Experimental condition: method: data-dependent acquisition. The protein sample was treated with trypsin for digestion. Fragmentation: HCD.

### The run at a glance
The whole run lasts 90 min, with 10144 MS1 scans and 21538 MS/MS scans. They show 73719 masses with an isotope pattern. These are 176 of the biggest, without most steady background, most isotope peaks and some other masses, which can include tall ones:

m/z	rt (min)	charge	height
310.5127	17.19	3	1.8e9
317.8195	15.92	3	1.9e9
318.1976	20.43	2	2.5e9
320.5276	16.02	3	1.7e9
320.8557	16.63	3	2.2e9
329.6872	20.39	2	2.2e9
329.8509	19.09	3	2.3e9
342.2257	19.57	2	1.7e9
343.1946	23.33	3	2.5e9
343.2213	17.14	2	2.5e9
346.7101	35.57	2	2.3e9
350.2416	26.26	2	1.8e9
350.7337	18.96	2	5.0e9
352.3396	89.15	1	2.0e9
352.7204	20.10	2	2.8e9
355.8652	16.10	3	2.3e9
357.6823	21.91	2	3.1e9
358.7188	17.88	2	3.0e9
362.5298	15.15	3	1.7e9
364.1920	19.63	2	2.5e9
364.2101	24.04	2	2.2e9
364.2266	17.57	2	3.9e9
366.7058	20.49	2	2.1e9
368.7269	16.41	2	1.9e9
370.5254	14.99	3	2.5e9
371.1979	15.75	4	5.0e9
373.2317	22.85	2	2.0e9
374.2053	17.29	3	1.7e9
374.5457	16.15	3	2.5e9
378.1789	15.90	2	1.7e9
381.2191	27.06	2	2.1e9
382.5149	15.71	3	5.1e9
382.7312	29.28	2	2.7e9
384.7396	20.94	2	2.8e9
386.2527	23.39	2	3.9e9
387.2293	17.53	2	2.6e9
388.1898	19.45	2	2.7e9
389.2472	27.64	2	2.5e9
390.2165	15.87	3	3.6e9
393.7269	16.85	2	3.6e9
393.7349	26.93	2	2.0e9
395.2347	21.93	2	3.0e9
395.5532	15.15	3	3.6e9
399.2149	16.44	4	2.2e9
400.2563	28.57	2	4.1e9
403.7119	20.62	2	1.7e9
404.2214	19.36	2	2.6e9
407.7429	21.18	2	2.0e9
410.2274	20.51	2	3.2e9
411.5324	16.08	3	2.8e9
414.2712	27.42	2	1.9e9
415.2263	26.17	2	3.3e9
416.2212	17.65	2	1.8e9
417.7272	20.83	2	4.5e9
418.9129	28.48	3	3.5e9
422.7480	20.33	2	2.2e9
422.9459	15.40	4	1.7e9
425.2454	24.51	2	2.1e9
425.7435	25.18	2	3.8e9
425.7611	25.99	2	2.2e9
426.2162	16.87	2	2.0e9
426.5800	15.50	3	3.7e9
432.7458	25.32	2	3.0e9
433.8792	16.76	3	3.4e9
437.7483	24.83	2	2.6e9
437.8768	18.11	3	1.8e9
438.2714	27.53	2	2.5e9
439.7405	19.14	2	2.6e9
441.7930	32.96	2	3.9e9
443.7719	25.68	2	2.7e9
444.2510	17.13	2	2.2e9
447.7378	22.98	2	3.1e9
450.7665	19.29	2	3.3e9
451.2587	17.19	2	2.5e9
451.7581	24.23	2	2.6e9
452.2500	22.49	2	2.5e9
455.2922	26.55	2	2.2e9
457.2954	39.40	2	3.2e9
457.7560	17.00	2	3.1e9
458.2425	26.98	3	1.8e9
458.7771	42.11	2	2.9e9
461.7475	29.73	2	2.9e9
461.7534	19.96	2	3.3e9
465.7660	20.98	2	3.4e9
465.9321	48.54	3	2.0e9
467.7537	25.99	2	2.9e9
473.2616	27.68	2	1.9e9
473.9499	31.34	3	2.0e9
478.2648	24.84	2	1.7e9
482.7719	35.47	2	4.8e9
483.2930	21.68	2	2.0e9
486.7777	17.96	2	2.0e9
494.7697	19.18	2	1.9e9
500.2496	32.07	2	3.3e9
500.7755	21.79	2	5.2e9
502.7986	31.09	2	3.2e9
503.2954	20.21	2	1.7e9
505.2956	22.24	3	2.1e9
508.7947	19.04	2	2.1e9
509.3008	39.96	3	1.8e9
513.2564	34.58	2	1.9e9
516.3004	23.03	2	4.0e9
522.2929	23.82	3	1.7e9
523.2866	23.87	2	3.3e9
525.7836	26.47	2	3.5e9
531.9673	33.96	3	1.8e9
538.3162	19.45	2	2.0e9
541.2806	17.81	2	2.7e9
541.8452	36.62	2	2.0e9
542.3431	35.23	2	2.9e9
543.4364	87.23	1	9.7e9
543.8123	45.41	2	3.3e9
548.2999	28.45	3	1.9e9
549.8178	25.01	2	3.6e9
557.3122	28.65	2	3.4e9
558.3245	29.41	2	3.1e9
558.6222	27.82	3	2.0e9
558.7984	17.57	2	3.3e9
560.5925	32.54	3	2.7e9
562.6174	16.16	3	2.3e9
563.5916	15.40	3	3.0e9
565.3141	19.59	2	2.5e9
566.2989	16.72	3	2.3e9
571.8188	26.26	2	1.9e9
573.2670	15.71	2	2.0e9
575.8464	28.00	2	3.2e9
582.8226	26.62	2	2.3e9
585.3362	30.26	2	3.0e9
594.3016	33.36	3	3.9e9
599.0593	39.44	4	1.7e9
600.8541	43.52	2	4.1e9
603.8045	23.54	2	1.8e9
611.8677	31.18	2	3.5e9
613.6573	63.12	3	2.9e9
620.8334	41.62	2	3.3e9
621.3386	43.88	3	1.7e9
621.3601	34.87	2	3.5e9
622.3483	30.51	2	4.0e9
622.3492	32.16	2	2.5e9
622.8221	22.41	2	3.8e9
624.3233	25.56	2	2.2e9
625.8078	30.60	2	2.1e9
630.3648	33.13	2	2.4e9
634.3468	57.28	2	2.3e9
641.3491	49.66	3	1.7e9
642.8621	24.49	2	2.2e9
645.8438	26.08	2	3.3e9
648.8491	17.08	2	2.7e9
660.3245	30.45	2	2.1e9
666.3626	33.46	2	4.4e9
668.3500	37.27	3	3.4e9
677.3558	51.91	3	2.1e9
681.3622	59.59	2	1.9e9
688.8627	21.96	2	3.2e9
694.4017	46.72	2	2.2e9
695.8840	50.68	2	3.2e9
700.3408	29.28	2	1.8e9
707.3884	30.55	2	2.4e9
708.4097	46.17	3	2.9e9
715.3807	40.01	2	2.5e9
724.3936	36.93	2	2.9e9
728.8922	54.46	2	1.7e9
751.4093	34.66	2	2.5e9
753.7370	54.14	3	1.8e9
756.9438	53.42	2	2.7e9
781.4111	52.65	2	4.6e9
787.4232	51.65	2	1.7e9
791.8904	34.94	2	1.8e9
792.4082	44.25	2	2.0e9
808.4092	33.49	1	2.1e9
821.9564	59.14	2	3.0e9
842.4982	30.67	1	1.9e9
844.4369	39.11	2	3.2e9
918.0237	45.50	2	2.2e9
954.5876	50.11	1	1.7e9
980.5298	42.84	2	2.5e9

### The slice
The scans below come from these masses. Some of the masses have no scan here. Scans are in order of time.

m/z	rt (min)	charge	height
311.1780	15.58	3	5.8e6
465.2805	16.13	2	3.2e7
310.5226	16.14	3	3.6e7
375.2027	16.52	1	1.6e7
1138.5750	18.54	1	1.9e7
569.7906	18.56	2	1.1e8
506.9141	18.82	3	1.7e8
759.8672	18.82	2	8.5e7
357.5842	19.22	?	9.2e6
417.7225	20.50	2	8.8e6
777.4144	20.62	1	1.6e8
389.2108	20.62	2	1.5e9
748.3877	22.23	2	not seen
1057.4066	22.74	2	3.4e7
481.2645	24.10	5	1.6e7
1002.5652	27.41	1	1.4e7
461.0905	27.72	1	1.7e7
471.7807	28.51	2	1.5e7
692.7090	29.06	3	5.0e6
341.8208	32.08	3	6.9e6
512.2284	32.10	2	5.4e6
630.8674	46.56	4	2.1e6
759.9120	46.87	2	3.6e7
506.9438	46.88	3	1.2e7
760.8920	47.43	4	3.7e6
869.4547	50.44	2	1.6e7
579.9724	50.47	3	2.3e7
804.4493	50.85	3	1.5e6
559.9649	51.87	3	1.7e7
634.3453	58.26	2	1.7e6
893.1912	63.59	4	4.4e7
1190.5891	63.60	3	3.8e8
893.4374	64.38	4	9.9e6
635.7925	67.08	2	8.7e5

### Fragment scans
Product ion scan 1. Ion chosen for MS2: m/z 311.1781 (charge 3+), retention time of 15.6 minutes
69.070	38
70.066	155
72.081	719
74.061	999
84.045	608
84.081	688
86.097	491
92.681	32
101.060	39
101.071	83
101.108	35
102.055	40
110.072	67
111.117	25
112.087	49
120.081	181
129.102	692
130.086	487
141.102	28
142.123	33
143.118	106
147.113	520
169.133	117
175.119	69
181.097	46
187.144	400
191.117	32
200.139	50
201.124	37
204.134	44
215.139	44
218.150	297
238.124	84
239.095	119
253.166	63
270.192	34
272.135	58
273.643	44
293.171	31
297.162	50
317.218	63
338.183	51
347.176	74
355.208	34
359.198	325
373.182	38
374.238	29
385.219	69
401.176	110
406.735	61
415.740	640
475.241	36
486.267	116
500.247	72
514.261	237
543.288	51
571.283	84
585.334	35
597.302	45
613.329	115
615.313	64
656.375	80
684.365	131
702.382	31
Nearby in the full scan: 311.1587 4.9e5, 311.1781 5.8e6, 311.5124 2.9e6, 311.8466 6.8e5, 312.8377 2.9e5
Fragment assignments:
147.113	y(1)
74.061	y(1)++
218.150	y(2)
317.218	y(3)
359.198	y(6)++
415.740	y(7)++
215.139	b(2)
486.267	b(4)
615.313	b(5)
129.102	y(1)-H2O
130.086	y(1)-NH3
200.139	y(2)-H2O
201.124	y(2)-NH3
406.735	y(7)-H2O++
597.302	b(5)-H2O
187.144	a(2)
270.192	internal LR
272.135	internal RD
385.219	internal LRD
401.176	internal RDE
500.247	internal RDEV
514.261	internal LRDE
72.081	imm. V
84.045	imm. E-H2O
84.081	imm. K-NH3
86.097	imm. L/I
101.108	imm. K
102.055	imm. E
112.087	imm. R-NH3
Suggested sequence: TLRDEVAK (near certain, 99%)

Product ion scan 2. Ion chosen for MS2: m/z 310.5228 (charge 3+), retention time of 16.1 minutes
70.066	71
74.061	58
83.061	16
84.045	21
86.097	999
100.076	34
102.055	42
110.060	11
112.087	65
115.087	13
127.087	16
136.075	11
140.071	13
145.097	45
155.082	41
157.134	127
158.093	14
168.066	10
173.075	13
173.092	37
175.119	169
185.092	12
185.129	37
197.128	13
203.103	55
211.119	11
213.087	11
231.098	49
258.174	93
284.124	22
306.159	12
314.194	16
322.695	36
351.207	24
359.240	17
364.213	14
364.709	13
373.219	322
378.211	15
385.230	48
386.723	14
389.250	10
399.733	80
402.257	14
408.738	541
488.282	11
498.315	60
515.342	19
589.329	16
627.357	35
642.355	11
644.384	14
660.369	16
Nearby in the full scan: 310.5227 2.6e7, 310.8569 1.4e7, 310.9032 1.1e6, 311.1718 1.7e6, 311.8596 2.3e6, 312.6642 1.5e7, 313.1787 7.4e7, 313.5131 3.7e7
Fragment assignments:
175.119	y(1)
402.257	y(3)
515.342	y(4)
258.174	y(4)++
644.384	y(5)
322.695	y(5)++
373.219	y(6)++
408.738	y(7)++
185.129	b(2)
158.093	y(1)-NH3
314.194	y(2)-NH3
385.230	y(3)-NH3
498.315	y(4)-NH3
627.357	y(5)-NH3
364.213	y(6)-H2O++
364.709	y(6)-NH3++
399.733	y(7)-H2O++
157.134	a(2)
145.097	internal AT-CO
155.082	internal AT-H2O
173.092	internal AT
203.103	internal TE-CO
213.087	internal TE-H2O
231.098	internal TE
74.061	imm. T
84.045	imm. E-H2O
86.097	imm. L/I
102.055	imm. E
112.087	imm. R-NH3
Suggested sequence: LATELARR (near certain, 99%)

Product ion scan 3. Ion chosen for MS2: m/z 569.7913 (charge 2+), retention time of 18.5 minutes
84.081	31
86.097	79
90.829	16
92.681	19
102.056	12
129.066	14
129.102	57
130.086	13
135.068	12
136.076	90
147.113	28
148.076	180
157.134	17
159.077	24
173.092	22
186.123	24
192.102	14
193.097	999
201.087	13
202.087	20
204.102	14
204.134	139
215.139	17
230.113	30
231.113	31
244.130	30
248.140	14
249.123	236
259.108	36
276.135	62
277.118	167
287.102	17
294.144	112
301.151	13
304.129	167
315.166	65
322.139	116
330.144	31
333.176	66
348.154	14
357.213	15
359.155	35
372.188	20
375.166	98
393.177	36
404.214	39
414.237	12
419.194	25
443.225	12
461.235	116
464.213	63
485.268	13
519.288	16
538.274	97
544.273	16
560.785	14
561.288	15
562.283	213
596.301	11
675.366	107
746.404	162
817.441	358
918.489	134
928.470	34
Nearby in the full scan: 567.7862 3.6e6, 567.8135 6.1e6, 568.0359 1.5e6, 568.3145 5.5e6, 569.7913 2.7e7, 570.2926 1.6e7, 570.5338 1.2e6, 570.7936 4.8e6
Fragment assignments:
147.113	y(1)
204.134	y(2)
333.176	y(3)
404.214	y(4)
461.235	y(5)
562.283	y(6)
675.366	y(7)
746.404	y(8)
817.441	y(9)
918.489	y(10)
322.139	b(2)
393.177	b(3)
464.213	b(4)
129.102	y(1)-H2O
130.086	y(1)-NH3
186.123	y(2)-H2O
315.166	y(3)-H2O
443.225	y(5)-H2O
544.273	y(6)-H2O
304.129	b(2)-H2O
375.166	b(3)-H2O
193.097	a(1)
294.144	a(2)
560.785	p-H2O++
129.066	internal GA
159.077	internal TG
173.092	internal TA
201.087	internal AE
215.139	internal IT
230.113	internal TGA
244.130	internal TAA
357.213	internal TAAI
359.155	internal TGAE
84.081	imm. K-NH3
86.097	imm. L/I
102.056	imm. E
136.076	imm. Y
561.288	p-H2O++ isotope
Suggested sequence: (cam)-YTAAITGAEGK (very likely, 85%) / other (long shot, 15%)

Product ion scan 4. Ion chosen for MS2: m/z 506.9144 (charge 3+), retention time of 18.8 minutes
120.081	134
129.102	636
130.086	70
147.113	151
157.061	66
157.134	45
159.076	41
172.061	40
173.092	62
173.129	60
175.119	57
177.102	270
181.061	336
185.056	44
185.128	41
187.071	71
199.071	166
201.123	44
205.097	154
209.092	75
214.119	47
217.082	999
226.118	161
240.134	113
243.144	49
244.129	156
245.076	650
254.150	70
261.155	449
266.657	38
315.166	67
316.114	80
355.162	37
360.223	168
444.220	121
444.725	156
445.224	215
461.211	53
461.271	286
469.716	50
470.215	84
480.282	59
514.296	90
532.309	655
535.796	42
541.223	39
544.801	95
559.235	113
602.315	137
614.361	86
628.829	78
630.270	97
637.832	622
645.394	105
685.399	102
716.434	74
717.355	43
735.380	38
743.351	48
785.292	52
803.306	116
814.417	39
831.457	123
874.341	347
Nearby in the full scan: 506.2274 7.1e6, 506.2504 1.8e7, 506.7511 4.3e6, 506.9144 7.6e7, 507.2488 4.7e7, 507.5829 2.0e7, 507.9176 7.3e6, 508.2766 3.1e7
Fragment assignments:
147.113	y(1)
261.155	y(2)
360.223	y(3)
461.271	y(4)
532.309	y(5)
266.657	y(5)++
645.394	y(6)
716.434	y(7)
831.457	y(8)
480.282	y(9)++
544.801	y(10)++
602.315	y(11)++
637.832	y(12)++
245.076	b(2)
316.114	b(3)
803.306	b(7)
874.341	b(8)
129.102	y(1)-H2O
130.086	y(1)-NH3
243.144	y(2)-H2O
244.129	y(2)-NH3
514.296	y(5)-H2O
535.796	y(10)-H2O++
628.829	y(12)-H2O++
785.292	b(7)-H2O
217.082	a(2)
157.134	internal AI-CO
159.076	internal AD-CO
173.092	internal AT
173.129	internal TV-CO
185.128	internal AI
187.071	internal AD
201.123	internal TV
214.119	internal VN
315.166	internal KDA
Suggested sequence: DEADEKDAIATVNK (near certain, 99%)

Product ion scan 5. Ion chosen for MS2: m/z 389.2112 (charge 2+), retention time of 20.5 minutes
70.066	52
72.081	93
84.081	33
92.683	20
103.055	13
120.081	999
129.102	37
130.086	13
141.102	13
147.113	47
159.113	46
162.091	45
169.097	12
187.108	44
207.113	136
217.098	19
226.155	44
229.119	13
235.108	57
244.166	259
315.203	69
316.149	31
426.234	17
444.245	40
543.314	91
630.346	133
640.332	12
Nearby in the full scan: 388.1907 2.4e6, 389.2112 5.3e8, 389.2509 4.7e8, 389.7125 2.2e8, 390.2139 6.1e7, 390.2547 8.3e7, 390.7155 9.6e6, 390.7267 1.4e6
Fragment assignments:
147.113	y(1)
244.166	y(2)
315.203	y(3)
444.245	y(4)
543.314	y(5)
630.346	y(6)
235.108	b(2)
129.102	y(1)-H2O
130.086	y(1)-NH3
226.155	y(2)-H2O
426.234	y(4)-H2O
217.098	b(2)-H2O
207.113	a(2)
141.102	internal AP-CO
159.113	internal SV-CO
169.097	internal AP
187.108	internal SV
229.119	internal VE
316.149	internal SVE
70.066	imm. P
72.081	imm. V
84.081	imm. K-NH3
120.081	imm. F
Suggested sequence: FSVEAPK (near certain, 99%)

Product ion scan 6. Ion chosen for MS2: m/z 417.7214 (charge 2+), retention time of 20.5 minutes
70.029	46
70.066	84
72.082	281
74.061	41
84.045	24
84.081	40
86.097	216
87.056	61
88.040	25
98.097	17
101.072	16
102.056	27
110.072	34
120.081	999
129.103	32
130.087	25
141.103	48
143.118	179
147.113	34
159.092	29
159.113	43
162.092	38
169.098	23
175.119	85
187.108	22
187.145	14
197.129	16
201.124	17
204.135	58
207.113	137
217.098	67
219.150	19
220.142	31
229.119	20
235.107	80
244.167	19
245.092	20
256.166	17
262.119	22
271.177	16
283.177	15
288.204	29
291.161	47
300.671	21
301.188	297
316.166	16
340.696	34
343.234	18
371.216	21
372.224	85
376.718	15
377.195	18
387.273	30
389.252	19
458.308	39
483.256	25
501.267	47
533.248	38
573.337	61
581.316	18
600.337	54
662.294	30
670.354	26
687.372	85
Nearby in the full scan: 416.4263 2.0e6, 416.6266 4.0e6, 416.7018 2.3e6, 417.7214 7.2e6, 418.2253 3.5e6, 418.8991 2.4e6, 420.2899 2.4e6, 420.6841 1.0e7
Relative to scan 5, the neutral mass is about 57.02 Da heavier. Recurring here: that scan's b(2). Shifted by that mass: scan 5's y(1) to 204.135, y(2) to 301.188, y(3) to 372.224, y(4) to 501.267, y(5) to 600.337.
Fragment assignments:
204.135	y(1)
301.188	y(2)
372.224	y(3)
501.267	y(4)
600.337	y(5)
300.671	y(5)++
687.372	y(6)
235.107	b(2)
187.108	y(1)-NH3
283.177	y(2)-H2O
483.256	y(4)-H2O
217.098	b(2)-H2O
316.166	b(3)-H2O
207.113	a(2)
141.103	internal AP-CO
169.098	internal AP
201.124	internal VE-CO
229.119	internal VE
70.066	imm. P
72.082	imm. V
84.045	imm. E-H2O
102.056	imm. E
120.081	imm. F
Suggested sequence: FSVEAPK(cam) (toss-up, 55%) / other (toss-up, 45%)

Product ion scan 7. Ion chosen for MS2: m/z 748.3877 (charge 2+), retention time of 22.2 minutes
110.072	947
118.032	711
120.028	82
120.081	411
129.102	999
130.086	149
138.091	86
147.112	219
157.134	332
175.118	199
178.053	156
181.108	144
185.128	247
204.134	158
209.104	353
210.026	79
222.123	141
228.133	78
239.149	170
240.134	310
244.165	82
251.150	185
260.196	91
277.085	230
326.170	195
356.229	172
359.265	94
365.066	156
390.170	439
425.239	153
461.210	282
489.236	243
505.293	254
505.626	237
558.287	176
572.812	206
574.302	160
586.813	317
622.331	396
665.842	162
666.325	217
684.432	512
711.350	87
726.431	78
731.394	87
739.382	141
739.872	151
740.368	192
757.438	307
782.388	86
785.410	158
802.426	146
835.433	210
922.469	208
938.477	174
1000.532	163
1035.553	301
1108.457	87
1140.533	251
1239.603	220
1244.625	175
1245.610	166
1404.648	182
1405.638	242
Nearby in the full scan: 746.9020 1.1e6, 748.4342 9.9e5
Fragment assignments:
461.210	y(4)
574.302	y(5)
711.350	y(6)
782.388	y(7)
938.477	y(9)
1140.533	y(11)
1239.603	y(12)
356.229	b(3)
558.287	b(5)
785.410	b(8)
922.469	b(9)
1035.553	b(10)
586.813	b(11)++
622.331	b(12)++
665.842	b(13)++
239.149	b(2)-H2O
240.134	b(2)-NH3
739.382	p-H2O++
739.872	p-NH3++
228.133	internal GVA
110.072	imm. H
120.081	imm. F
740.368	p-NH3++ isotope
Suggested sequence: KQVSDGVAHIHASF (near certain, 99%)

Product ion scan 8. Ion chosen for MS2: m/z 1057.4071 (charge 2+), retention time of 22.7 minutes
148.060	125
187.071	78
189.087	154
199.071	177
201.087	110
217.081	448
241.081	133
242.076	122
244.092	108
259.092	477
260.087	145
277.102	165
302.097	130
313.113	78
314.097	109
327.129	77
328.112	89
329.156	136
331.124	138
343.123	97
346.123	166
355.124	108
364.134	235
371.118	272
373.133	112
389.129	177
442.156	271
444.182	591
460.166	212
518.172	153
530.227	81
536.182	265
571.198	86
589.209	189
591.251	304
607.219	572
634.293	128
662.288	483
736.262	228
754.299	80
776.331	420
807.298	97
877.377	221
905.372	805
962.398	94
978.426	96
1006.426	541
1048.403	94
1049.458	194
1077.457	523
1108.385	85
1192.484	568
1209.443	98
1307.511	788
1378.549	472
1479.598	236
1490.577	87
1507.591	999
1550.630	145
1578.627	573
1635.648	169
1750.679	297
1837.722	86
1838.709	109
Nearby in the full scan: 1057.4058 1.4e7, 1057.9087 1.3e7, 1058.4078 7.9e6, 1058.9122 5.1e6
Fragment assignments:
148.060	y(1)
277.102	y(2)
364.134	y(3)
536.182	y(5)
607.219	y(6)
736.262	y(7)
807.298	y(8)
1108.385	y(11)
1209.443	y(12)
329.156	b(2)
444.182	b(3)
591.251	b(4)
662.288	b(5)
776.331	b(6)
905.372	b(7)
1006.426	b(8)
1077.457	b(9)
1192.484	b(10)
1307.511	b(11)
1378.549	b(12)
1507.591	b(13)
754.299	b(13)++
1578.627	b(14)
1635.648	b(15)
1750.679	b(16)
1837.722	b(17)
259.092	y(2)-H2O
346.123	y(3)-H2O
518.172	y(5)-H2O
589.209	y(6)-H2O
530.227	b(9)-H2O++
634.293	a(5)
877.377	a(7)
978.426	a(8)
1049.458	a(9)
1479.598	a(13)
1550.630	a(14)
1048.403	p-H2O++
187.071	internal AD
189.087	internal SE-CO
199.071	internal SE-H2O
201.087	internal AE
217.081	internal SE
242.076	internal GDS-H2O
244.092	internal NE
260.087	internal GDS
302.097	internal ADD
331.124	internal AGDS
373.133	internal ADDA
389.129	internal GDSE
Suggested sequence: (cam)-RDDFANETADDAEAGDSEE (likely, 65%) / RD(cam)DFANETADDAEAGDSEE (long shot, 5%) / other (long shot, 30%)

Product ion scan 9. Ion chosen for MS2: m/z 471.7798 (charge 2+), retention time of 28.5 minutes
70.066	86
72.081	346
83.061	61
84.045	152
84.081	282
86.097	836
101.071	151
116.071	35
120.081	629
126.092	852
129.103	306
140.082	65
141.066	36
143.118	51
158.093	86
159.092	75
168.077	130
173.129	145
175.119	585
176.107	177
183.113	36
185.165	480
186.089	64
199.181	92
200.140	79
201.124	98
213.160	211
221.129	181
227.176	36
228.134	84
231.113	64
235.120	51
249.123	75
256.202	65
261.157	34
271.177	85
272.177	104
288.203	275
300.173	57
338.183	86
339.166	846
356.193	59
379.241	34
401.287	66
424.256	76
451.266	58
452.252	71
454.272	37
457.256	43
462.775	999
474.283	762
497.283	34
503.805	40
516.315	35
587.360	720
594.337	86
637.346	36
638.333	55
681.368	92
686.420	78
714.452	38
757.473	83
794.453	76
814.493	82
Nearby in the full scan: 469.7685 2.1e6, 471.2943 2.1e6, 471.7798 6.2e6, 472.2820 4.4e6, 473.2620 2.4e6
Fragment assignments:
175.119	y(1)
288.203	y(2)
474.283	y(3)
757.473	y(5)
379.241	y(5)++
814.493	y(6)
186.089	b(2)
356.193	b(3)
271.177	y(2)-NH3
457.256	y(3)-NH3
168.077	b(2)-H2O
338.183	b(3)-H2O
339.166	b(3)-NH3
451.266	b(4)-H2O
452.252	b(4)-NH3
637.346	b(5)-H2O
638.333	b(5)-NH3
101.071	a(1)
158.093	a(2)
462.775	p-H2O++
200.140	internal GK(ac)-CO
228.134	internal GK(ac)
272.177	internal IW-CO
300.173	internal IW
84.045	imm. Q-NH3
86.097	imm. L/I
126.092	imm. K(ac)-NH3
143.118	imm. K(ac)
159.092	imm. W
Suggested sequence: QGK(ac)IWIR (very likely, 90%)

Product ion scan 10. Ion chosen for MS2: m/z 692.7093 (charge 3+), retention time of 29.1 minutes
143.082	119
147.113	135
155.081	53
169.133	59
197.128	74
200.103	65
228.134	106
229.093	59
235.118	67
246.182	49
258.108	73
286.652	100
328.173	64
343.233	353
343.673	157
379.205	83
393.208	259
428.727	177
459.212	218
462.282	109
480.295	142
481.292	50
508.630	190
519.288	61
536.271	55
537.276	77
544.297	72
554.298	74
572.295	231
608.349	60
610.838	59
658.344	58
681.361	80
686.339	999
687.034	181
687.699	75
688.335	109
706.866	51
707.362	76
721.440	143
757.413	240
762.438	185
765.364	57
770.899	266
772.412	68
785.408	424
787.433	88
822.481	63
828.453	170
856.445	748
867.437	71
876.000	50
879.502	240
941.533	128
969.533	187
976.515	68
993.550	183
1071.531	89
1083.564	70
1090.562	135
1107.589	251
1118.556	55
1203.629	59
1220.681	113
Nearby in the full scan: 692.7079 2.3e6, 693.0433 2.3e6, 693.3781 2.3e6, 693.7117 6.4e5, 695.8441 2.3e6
Fragment assignments:
147.113	y(1)
246.182	y(2)
343.233	y(3)
480.295	y(4)
608.349	y(5)
721.440	y(6)
822.481	y(7)
879.502	y(8)
993.550	y(9)
1107.589	y(10)
554.298	y(10)++
1220.681	y(11)
610.838	y(11)++
328.173	b(2)
459.212	b(3)
572.295	b(4)
286.652	b(4)++
686.339	b(5)
343.673	b(5)++
785.408	b(6)
393.208	b(6)++
856.445	b(7)
428.727	b(7)++
969.533	b(8)
1083.564	b(9)
867.437	b(15)++
462.282	y(4)-H2O
976.515	y(9)-NH3
1090.562	y(10)-NH3
658.344	a(5)
757.413	a(6)
828.453	a(7)
941.533	a(8)
687.034	p-NH3+++
169.133	internal PV-CO
197.128	internal PV
228.134	internal IN
229.093	internal NN
235.118	internal HP
Suggested sequence: (cam)-RNMINVALNNGTLQHPVK (likely, 70%) / other (long shot, 30%)

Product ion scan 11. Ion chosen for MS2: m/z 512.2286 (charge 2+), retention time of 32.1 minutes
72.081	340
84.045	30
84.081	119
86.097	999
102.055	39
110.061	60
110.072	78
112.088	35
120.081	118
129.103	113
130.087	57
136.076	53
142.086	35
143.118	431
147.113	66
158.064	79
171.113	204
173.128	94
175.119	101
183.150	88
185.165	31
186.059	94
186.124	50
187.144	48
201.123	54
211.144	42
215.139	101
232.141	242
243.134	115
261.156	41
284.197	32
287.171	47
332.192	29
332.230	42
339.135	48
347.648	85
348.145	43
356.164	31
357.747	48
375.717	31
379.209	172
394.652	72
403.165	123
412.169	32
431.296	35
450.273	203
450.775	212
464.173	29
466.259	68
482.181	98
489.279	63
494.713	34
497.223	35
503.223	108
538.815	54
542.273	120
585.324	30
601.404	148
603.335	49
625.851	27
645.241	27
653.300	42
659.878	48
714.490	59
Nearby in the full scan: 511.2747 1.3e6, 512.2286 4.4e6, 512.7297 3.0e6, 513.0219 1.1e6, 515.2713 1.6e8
Fragment assignments:
175.119	y(1)
232.141	y(2)
379.209	y(3)
542.273	y(4)
412.169	y(6)++
201.123	b(2)
482.181	b(4)
645.241	b(5)
653.300	y(5)-NH3
403.165	y(6)-H2O++
464.173	b(4)-H2O
173.128	a(2)
503.223	p-H2O++
84.045	imm. Q-NH3
86.097	imm. L/I
112.088	imm. R-NH3
120.081	imm. F
136.076	imm. Y
Suggested sequence: SLEQYFGR plus an aluminium ion in place of three protons (+23.958 Da), site not determined (very likely, 90%)

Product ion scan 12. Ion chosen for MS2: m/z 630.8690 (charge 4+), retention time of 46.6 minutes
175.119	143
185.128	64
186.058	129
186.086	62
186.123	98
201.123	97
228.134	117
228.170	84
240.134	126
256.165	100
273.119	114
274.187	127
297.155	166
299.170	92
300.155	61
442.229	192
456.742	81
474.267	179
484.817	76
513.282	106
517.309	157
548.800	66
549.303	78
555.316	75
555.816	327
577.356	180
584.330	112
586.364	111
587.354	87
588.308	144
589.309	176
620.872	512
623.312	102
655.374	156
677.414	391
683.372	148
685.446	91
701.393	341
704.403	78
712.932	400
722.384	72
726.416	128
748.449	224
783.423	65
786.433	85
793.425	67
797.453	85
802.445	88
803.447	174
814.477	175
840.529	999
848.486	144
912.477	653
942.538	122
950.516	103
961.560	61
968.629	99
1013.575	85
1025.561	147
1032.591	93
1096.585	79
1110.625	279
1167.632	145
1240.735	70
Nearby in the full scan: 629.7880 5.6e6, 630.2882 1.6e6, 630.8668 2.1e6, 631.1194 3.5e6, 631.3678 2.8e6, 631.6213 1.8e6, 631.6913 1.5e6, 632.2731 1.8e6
Fragment assignments:
175.119	y(1)
517.309	y(4)
840.529	y(7)
968.629	y(8)
484.817	y(8)++
577.356	y(10)++
1240.735	y(11)
620.872	y(11)++
677.414	y(12)++
712.932	y(13)++
748.449	y(14)++
655.374	b(6)
726.416	b(7)
797.453	b(8)
912.477	b(9)
456.742	b(9)++
1025.561	b(10)
513.282	b(10)++
548.800	b(11)++
1167.632	b(12)
185.128	internal LA
186.086	internal NA
201.123	internal IS
256.165	internal LAA
273.119	internal SGQ
300.155	internal ADL
549.303	b(11)++ isotope
Suggested sequence: KLLDNAAADLAAISGQKPLITK(ac)AR (very likely, 85%) / other (long shot, 15%)

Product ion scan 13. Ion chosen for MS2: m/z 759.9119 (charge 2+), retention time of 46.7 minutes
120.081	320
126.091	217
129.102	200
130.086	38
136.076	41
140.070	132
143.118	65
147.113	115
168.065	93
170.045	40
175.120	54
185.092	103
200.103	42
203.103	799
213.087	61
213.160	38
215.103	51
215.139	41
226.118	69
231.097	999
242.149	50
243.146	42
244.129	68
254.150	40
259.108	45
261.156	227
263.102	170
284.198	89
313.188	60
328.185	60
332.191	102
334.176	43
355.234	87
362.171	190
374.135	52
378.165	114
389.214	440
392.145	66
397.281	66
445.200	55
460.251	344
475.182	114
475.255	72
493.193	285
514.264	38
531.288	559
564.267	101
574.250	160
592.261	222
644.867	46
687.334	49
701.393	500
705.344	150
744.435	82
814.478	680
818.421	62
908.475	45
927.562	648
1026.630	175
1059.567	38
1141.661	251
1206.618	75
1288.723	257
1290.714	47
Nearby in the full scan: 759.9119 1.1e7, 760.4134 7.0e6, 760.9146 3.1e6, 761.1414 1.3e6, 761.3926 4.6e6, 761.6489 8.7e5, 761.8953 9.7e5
Fragment assignments:
147.113	y(1)
261.156	y(2)
332.191	y(3)
389.214	y(4)
460.251	y(5)
531.288	y(6)
701.393	y(7)
814.478	y(8)
927.562	y(9)
1026.630	y(10)
1141.661	y(11)
1288.723	y(12)
644.867	y(12)++
231.097	b(2)
378.165	b(3)
493.193	b(4)
592.261	b(5)
705.344	b(6)
818.421	b(7)
1059.567	b(9)
129.102	y(1)-H2O
130.086	y(1)-NH3
243.146	y(2)-H2O
244.129	y(2)-NH3
514.264	y(6)-NH3
213.087	b(2)-H2O
475.182	b(4)-H2O
574.250	b(5)-H2O
687.334	b(6)-H2O
203.103	a(2)
564.267	a(5)
200.103	internal AAG
213.160	internal VI
215.103	internal DV
242.149	internal K(ac)A
263.102	internal FD
284.198	internal LK(ac)
313.188	internal K(ac)AA
328.185	internal DVI
355.234	internal LK(ac)A
362.171	internal FDV
374.135	internal EFD-H2O
392.145	internal EFD
397.281	internal ILK(ac)
475.255	internal FDVI
120.081	imm. F
126.091	imm. K(ac)-NH3
143.118	imm. K(ac)
Suggested sequence: TEFDVILK(ac)AAGANK (very likely, 90%)

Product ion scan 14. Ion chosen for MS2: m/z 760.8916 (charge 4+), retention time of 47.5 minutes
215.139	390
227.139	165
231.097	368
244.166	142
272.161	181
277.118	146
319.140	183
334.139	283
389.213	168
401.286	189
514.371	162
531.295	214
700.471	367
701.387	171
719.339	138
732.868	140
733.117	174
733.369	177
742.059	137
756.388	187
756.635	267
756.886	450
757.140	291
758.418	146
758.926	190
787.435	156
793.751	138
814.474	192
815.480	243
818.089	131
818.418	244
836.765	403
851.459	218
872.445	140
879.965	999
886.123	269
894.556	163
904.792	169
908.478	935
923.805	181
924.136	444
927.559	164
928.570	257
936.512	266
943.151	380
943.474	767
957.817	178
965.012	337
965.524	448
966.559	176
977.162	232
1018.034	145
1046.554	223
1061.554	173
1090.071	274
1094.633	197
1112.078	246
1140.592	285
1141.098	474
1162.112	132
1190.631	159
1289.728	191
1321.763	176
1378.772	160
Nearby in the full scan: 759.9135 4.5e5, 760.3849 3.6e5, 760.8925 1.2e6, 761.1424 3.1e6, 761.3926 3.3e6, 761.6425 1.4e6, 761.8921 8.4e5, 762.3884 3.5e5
Fragment assignments:
401.286	y(3)
514.371	y(4)
700.471	y(6)
966.559	y(8)
1094.633	y(9)
1321.763	y(11)
758.418	y(13)++
851.459	y(15)++
879.965	y(16)++
936.512	y(17)++
1018.034	y(18)++
1061.554	y(19)++
1112.078	y(20)++
836.765	y(22)+++
904.792	y(24)+++
215.139	b(2)
719.339	b(6)
818.418	b(7)
756.388	p-H2O++++
756.635	p-NH3++++
319.140	internal NGF
756.886	p-NH3++++ isotope
757.140	p-NH3++++ 2nd isotope
758.926	y(13)++ isotope
Suggested sequence: LTNGFE(cam)VTSYIGGEGHNLQEHSVILIR (long shot, 20%) / (cam)-LTNGFEVTSYIGGEGHNLQEHSVILIR (long shot, 20%) / LTNGFEVTSYIGGEGH(cam)NLQEHSVILIR (long shot, 10%) / LTNGFEVTSYIGGE(cam)GHNLQEHSVILIR (long shot, 10%) / other (toss-up, 40%)

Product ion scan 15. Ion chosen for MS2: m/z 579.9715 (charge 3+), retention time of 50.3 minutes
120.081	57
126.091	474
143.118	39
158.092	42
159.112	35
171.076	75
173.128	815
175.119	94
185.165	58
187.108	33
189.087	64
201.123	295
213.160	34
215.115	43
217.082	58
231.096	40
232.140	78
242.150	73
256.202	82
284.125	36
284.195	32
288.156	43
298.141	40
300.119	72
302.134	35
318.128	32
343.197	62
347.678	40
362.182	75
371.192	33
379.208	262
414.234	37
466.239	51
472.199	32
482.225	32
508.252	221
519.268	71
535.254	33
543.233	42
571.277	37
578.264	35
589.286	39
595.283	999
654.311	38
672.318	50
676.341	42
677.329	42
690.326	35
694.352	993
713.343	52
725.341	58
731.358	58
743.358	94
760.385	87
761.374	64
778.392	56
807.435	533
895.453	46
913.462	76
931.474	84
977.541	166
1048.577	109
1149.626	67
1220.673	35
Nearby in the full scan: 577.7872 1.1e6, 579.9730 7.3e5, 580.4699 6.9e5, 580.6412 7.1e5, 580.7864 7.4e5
Fragment assignments:
175.119	y(1)
232.140	y(2)
379.208	y(3)
508.252	y(4)
595.283	y(5)
298.141	y(5)++
694.352	y(6)
347.678	y(6)++
807.435	y(7)
977.541	y(8)
1048.577	y(9)
1149.626	y(10)
1220.673	y(11)
201.123	b(2)
288.156	b(3)
589.286	b(6)
690.326	b(7)
761.374	b(8)
931.474	b(9)
466.239	b(9)++
158.092	y(1)-NH3
215.115	y(2)-NH3
362.182	y(3)-NH3
676.341	y(6)-H2O
677.329	y(6)-NH3
760.385	y(14)-H2O++
371.192	b(4)-H2O
571.277	b(6)-H2O
672.318	b(7)-H2O
743.358	b(8)-H2O
913.462	b(9)-H2O
173.128	a(2)
159.112	internal VS-CO
171.076	internal ST-H2O
185.165	internal IV-CO
187.108	internal VS
189.087	internal ST
213.160	internal IV
217.082	internal SE
231.096	internal TE
242.150	internal AK(ac)
256.202	internal K(ac)I-CO
284.125	internal TEA-H2O
284.195	internal K(ac)I
300.119	internal STE-H2O
302.134	internal TEA
318.128	internal STE
343.197	internal TAK(ac)
414.234	internal ATAK(ac)
120.081	imm. F
126.091	imm. K(ac)-NH3
143.118	imm. K(ac)
Suggested sequence: SLSTEATAK(ac)IVSEFGR (near certain, 99%)

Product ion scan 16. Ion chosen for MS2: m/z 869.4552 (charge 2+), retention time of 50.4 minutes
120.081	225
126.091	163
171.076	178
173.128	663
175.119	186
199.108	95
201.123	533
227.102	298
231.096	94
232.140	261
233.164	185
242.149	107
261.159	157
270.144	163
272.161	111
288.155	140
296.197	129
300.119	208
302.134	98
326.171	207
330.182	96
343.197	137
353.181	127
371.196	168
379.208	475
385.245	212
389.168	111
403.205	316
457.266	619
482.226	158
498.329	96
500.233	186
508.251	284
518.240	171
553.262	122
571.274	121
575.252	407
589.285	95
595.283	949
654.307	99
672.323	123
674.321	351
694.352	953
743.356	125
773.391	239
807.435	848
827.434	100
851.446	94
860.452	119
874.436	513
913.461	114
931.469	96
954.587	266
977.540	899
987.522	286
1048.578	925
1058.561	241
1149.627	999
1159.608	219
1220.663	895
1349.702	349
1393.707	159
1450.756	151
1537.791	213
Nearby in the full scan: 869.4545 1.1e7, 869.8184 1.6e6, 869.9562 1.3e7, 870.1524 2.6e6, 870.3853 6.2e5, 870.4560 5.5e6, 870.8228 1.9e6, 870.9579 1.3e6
Same neutral mass as scan 15, at another charge and at about the same time. The peaks in common include that scan's y(4), y(5), y(6), y(7), y(8), y(9), y(10) and y(11).
Fragment assignments:
175.119	y(1)
232.140	y(2)
379.208	y(3)
508.251	y(4)
595.283	y(5)
694.352	y(6)
807.435	y(7)
977.540	y(8)
1048.578	y(9)
1149.627	y(10)
1220.663	y(11)
1349.702	y(12)
1450.756	y(13)
1537.791	y(14)
201.123	b(2)
288.155	b(3)
518.240	b(5)
589.285	b(6)
931.469	b(9)
270.144	b(3)-H2O
371.196	b(4)-H2O
500.233	b(5)-H2O
571.274	b(6)-H2O
672.323	b(7)-H2O
743.356	b(8)-H2O
913.461	b(9)-H2O
773.391	b(15)-H2O++
173.128	a(2)
860.452	p-H2O++
231.096	internal TE
242.149	internal AK(ac)
302.134	internal TEA
343.197	internal TAK(ac)
389.168	internal STEA
120.081	imm. F
126.091	imm. K(ac)-NH3
Suggested sequence: SLSTEATAK(ac)IVSEFGR (near certain, 99%)

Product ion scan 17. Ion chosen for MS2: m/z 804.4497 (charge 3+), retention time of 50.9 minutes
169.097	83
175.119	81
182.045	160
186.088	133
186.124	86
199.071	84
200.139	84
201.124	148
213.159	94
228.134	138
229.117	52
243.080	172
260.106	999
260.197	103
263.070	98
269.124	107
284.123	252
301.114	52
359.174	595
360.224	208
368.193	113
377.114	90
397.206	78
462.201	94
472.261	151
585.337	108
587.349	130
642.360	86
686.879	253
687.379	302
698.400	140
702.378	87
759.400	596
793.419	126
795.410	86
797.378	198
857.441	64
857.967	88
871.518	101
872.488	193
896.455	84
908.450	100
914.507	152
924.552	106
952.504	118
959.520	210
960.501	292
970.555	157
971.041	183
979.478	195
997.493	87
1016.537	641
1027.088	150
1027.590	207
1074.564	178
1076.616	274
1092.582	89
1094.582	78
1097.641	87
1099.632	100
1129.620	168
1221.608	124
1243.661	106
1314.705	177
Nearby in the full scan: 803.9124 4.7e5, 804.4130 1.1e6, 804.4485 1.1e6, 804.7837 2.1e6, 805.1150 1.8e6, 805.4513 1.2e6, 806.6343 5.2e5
Fragment assignments:
360.224	y(3)
587.349	y(5)
702.378	y(6)
759.400	y(7)
872.488	y(8)
959.520	y(9)
1016.537	y(10)
1129.620	y(11)
1243.661	y(12)
1314.705	y(13)
970.555	y(18)++
1027.088	y(19)++
1076.616	y(20)++
260.106	b(2)
359.174	b(3)
472.261	b(4)
585.337	b(5)
1097.641	b(9)
698.400	b(12)++
243.080	b(2)-NH3
1074.564	b(20)-H2O++
186.088	internal AN
200.139	internal QV-CO
201.124	internal SL
213.159	internal VI
228.134	internal QV
229.117	internal LD
301.114	internal GDQ
1027.590	y(19)++ isotope
Suggested sequence: MQVILLDK(cam)VANLGSLGDQVNVK (toss-up, 45%) / MQVILLD(cam)KVANLGSLGDQVNVK (long shot, 25%) / other (long shot, 30%)

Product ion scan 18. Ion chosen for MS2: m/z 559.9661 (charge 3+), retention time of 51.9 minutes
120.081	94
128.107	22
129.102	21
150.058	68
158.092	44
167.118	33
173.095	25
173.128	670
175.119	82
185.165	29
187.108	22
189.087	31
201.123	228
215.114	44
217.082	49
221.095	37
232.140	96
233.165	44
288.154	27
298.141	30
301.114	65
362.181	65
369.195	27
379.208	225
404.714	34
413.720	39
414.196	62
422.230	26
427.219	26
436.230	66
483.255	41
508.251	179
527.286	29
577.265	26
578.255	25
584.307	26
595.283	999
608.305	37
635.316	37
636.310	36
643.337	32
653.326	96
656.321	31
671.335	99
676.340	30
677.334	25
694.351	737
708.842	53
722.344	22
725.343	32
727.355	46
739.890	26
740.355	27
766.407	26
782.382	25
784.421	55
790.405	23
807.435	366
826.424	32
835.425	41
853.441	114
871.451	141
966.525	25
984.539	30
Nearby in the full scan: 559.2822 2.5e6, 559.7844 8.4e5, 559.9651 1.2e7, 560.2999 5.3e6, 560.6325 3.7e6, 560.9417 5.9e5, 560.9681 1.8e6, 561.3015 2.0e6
Fragment assignments:
175.119	y(1)
232.140	y(2)
379.208	y(3)
508.251	y(4)
595.283	y(5)
694.351	y(6)
807.435	y(7)
201.123	b(2)
288.154	b(3)
871.451	b(9)
436.230	b(9)++
984.539	b(10)
158.092	y(1)-NH3
215.114	y(2)-NH3
362.181	y(3)-NH3
578.255	y(5)-NH3
676.340	y(6)-H2O
790.405	y(7)-NH3
725.343	b(8)-H2O
853.441	b(9)-H2O
427.219	b(9)-H2O++
966.525	b(10)-H2O
173.128	a(2)
187.108	internal VS
189.087	internal SE-CO
217.082	internal SE
120.081	imm. F
Suggested sequence: SLST(-h2o)EATAKIVSEFGR (long shot, 15%) / SLSTEAT(-h2o)AKIVSEFGR (long shot, 15%) / SLSTE(-h2o)ATAKIVSEFGR (long shot, 10%) / other (toss-up, 60%)

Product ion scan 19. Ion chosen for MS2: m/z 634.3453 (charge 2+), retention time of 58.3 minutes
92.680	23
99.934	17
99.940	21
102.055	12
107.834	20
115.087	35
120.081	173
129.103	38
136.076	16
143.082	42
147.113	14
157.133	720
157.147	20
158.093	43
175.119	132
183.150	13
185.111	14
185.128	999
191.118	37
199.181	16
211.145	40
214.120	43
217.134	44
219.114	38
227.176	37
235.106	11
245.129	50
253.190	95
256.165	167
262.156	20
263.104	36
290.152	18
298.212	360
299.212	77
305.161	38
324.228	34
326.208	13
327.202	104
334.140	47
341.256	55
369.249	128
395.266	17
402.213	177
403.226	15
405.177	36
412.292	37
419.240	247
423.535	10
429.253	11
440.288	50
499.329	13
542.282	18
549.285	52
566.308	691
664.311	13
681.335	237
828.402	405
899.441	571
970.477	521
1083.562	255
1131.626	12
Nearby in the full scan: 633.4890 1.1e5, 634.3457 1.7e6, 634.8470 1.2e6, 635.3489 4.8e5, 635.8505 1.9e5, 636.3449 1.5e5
Fragment assignments:
175.119	y(1)
419.240	y(3)
566.308	y(4)
681.335	y(5)
828.402	y(6)
899.441	y(7)
970.477	y(8)
1083.562	y(9)
542.282	y(9)++
185.128	b(2)
298.212	b(3)
369.249	b(4)
440.288	b(5)
158.093	y(1)-NH3
305.161	y(2)-NH3
402.213	y(3)-NH3
549.285	y(4)-NH3
664.311	y(5)-NH3
157.133	a(2)
341.256	a(4)
412.292	a(5)
115.087	internal AA-CO
143.082	internal AA
191.118	internal AF-CO
199.181	internal LL-CO
217.134	internal FP-CO
219.114	internal AF
227.176	internal LL
235.106	internal FD-CO
245.129	internal FP
256.165	internal LAA
263.104	internal FD
290.152	internal AAF
334.140	internal AFD
405.177	internal AAFD
120.081	imm. F
Suggested sequence: ALLAAFDFPFR (near certain, 99%)

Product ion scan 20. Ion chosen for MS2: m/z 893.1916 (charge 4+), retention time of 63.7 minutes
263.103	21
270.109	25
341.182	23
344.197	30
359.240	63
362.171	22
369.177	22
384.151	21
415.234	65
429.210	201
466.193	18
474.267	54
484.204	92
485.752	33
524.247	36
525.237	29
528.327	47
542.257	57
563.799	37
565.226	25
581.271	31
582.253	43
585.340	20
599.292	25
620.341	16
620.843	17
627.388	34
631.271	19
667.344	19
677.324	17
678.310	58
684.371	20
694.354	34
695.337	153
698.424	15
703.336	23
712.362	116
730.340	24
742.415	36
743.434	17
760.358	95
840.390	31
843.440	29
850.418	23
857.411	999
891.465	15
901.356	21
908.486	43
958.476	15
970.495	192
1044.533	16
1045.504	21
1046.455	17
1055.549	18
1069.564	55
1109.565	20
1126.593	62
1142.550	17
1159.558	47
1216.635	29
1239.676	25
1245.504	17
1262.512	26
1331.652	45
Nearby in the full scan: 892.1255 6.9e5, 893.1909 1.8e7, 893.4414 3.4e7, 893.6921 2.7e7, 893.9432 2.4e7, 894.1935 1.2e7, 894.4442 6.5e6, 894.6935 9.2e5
Fragment assignments:
359.240	y(3)
474.267	y(4)
703.336	y(6)
760.358	y(7)
857.411	y(8)
429.210	y(8)++
970.495	y(9)
485.752	y(9)++
1069.564	y(10)
1216.635	y(11)
1331.652	y(12)
850.418	y(16)++
542.257	b(5)
712.362	b(7)
908.486	b(9)
1055.549	b(10)
1126.593	b(11)
1239.676	b(12)
840.390	y(8)-NH3
524.247	b(5)-H2O
581.271	b(6)-H2O
582.253	b(6)-NH3
694.354	b(7)-H2O
695.337	b(7)-NH3
891.465	b(9)-NH3
1109.565	b(11)-NH3
684.371	a(7)
263.103	internal DF
270.109	internal PDG
344.197	internal PVF
362.171	internal VDF
369.177	internal PDGV
384.151	internal PGND
415.234	internal PVFA
484.204	internal PDGVD
627.388	internal PVFAIV
631.271	internal PDGVDF
Suggested sequence: EANNLGIPVFAIVDTNSDPDGVDFVIPGNDDAIR (very likely, 90%)

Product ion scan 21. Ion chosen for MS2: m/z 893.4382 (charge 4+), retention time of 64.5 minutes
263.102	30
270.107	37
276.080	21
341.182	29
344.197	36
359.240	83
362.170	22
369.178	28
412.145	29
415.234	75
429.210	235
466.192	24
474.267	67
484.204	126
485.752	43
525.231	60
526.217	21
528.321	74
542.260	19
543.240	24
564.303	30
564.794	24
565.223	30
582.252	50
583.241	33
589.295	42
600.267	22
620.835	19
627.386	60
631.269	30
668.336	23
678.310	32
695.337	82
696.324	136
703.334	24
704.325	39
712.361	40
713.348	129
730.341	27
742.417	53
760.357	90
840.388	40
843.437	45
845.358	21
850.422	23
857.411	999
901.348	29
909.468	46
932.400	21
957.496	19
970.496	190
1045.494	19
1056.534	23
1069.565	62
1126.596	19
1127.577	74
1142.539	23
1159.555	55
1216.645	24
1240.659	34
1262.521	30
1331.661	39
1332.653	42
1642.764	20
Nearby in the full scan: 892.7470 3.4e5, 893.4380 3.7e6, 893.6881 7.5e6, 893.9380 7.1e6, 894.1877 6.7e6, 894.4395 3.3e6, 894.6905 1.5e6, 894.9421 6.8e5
Against scan 20, the neutral mass is about 0.99 Da heavier. Recurring here: scan 20's y(7), y(8), y(8)++, y(9), y(9)++, y(10), y(12) and y(16)++. Moved by the same mass: that scan's b(5) to 543.240, b(7) to 713.348, b(9) to 909.468, b(10) to 1056.534, b(11) to 1127.577.
Fragment assignments:
359.240	y(3)
474.267	y(4)
589.295	y(5)
703.334	y(6)
760.357	y(7)
857.411	y(8)
429.210	y(8)++
970.496	y(9)
485.752	y(9)++
1069.565	y(10)
1331.661	y(12)
850.422	y(16)++
543.240	b(5)
600.267	b(6)
713.348	b(7)
909.468	b(9)
1056.534	b(10)
1127.577	b(11)
1240.659	b(12)
840.388	y(8)-NH3
412.145	b(4)-H2O
525.231	b(5)-H2O
526.217	b(5)-NH3
582.252	b(6)-H2O
583.241	b(6)-NH3
695.337	b(7)-H2O
696.324	b(7)-NH3
263.102	internal DF
270.107	internal PDG
344.197	internal PVF
362.170	internal VDF
369.178	internal PDGV
415.234	internal PVFA
484.204	internal PDGVD
528.321	internal PVFAI
627.386	internal PVFAIV
631.269	internal PDGVDF
1332.653	y(12) isotope
Suggested sequence: EAN(deam)NLGIPVFAIVDTNSDPDGVDFVIPGNDDAIR (likely, 65%) / EANN(deam)LGIPVFAIVDTNSDPDGVDFVIPGNDDAIR (long shot, 30%)

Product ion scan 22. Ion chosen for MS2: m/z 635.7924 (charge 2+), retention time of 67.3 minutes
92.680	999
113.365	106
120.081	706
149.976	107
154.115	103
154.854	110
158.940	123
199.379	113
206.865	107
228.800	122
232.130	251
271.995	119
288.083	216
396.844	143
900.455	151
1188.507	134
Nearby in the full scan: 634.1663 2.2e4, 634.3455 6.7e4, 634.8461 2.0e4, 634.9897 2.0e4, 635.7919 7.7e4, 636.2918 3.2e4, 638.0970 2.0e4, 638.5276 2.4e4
Fragment assignments:
232.130	y(2)
288.083	b(3)
120.081	imm. F
Suggested sequence: DGDVMNFLFNV (toss-up, 60%) / other (toss-up, 40%)

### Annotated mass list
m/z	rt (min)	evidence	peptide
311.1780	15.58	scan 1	TLRDEVAK
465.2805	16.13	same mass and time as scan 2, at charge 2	LATELARR
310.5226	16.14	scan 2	LATELARR
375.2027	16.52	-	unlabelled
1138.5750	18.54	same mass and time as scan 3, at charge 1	(cam)-YTAAITGAEGK
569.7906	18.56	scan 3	(cam)-YTAAITGAEGK
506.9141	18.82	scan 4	DEADEKDAIATVNK
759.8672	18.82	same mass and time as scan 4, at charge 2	DEADEKDAIATVNK
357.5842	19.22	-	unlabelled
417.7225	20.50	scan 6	FSVEAPK(cam) (uncertain)
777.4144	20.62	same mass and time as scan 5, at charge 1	FSVEAPK
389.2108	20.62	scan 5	FSVEAPK
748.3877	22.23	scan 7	KQVSDGVAHIHASF
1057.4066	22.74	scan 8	(cam)-RDDFANETADDAEAGDSEE (uncertain)
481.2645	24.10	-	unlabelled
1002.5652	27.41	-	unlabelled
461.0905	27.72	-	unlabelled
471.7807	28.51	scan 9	QGK(ac)IWIR
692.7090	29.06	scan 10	(cam)-RNMINVALNNGTLQHPVK (uncertain)
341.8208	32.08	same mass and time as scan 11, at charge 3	SLEQYFGR with an aluminium ion in place of three protons (+23.958 Da) (unlocalised)
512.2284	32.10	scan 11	SLEQYFGR with an aluminium ion in place of three protons (+23.958 Da); the site is not settled
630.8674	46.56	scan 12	KLLDNAAADLAAISGQKPLITK(ac)AR
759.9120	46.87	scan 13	TEFDVILK(ac)AAGANK
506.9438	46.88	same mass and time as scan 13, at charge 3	TEFDVILK(ac)AAGANK
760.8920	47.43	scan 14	LTNGFE(cam)VTSYIGGEGHNLQEHSVILIR (only a guess)
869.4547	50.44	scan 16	SLSTEATAK(ac)IVSEFGR
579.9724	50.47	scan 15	SLSTEATAK(ac)IVSEFGR
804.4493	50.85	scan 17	MQVILLDK(cam)VANLGSLGDQVNVK (only a guess)
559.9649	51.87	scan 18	SLST(-h2o)EATAKIVSEFGR (only a guess)
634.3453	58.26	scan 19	ALLAAFDFPFR
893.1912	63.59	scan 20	EANNLGIPVFAIVDTNSDPDGVDFVIPGNDDAIR
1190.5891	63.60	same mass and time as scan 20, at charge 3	EANNLGIPVFAIVDTNSDPDGVDFVIPGNDDAIR
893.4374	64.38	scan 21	EAN(deam)NLGIPVFAIVDTNSDPDGVDFVIPGNDDAIR (site uncertain)
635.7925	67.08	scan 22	DGDVMNFLFNV (uncertain)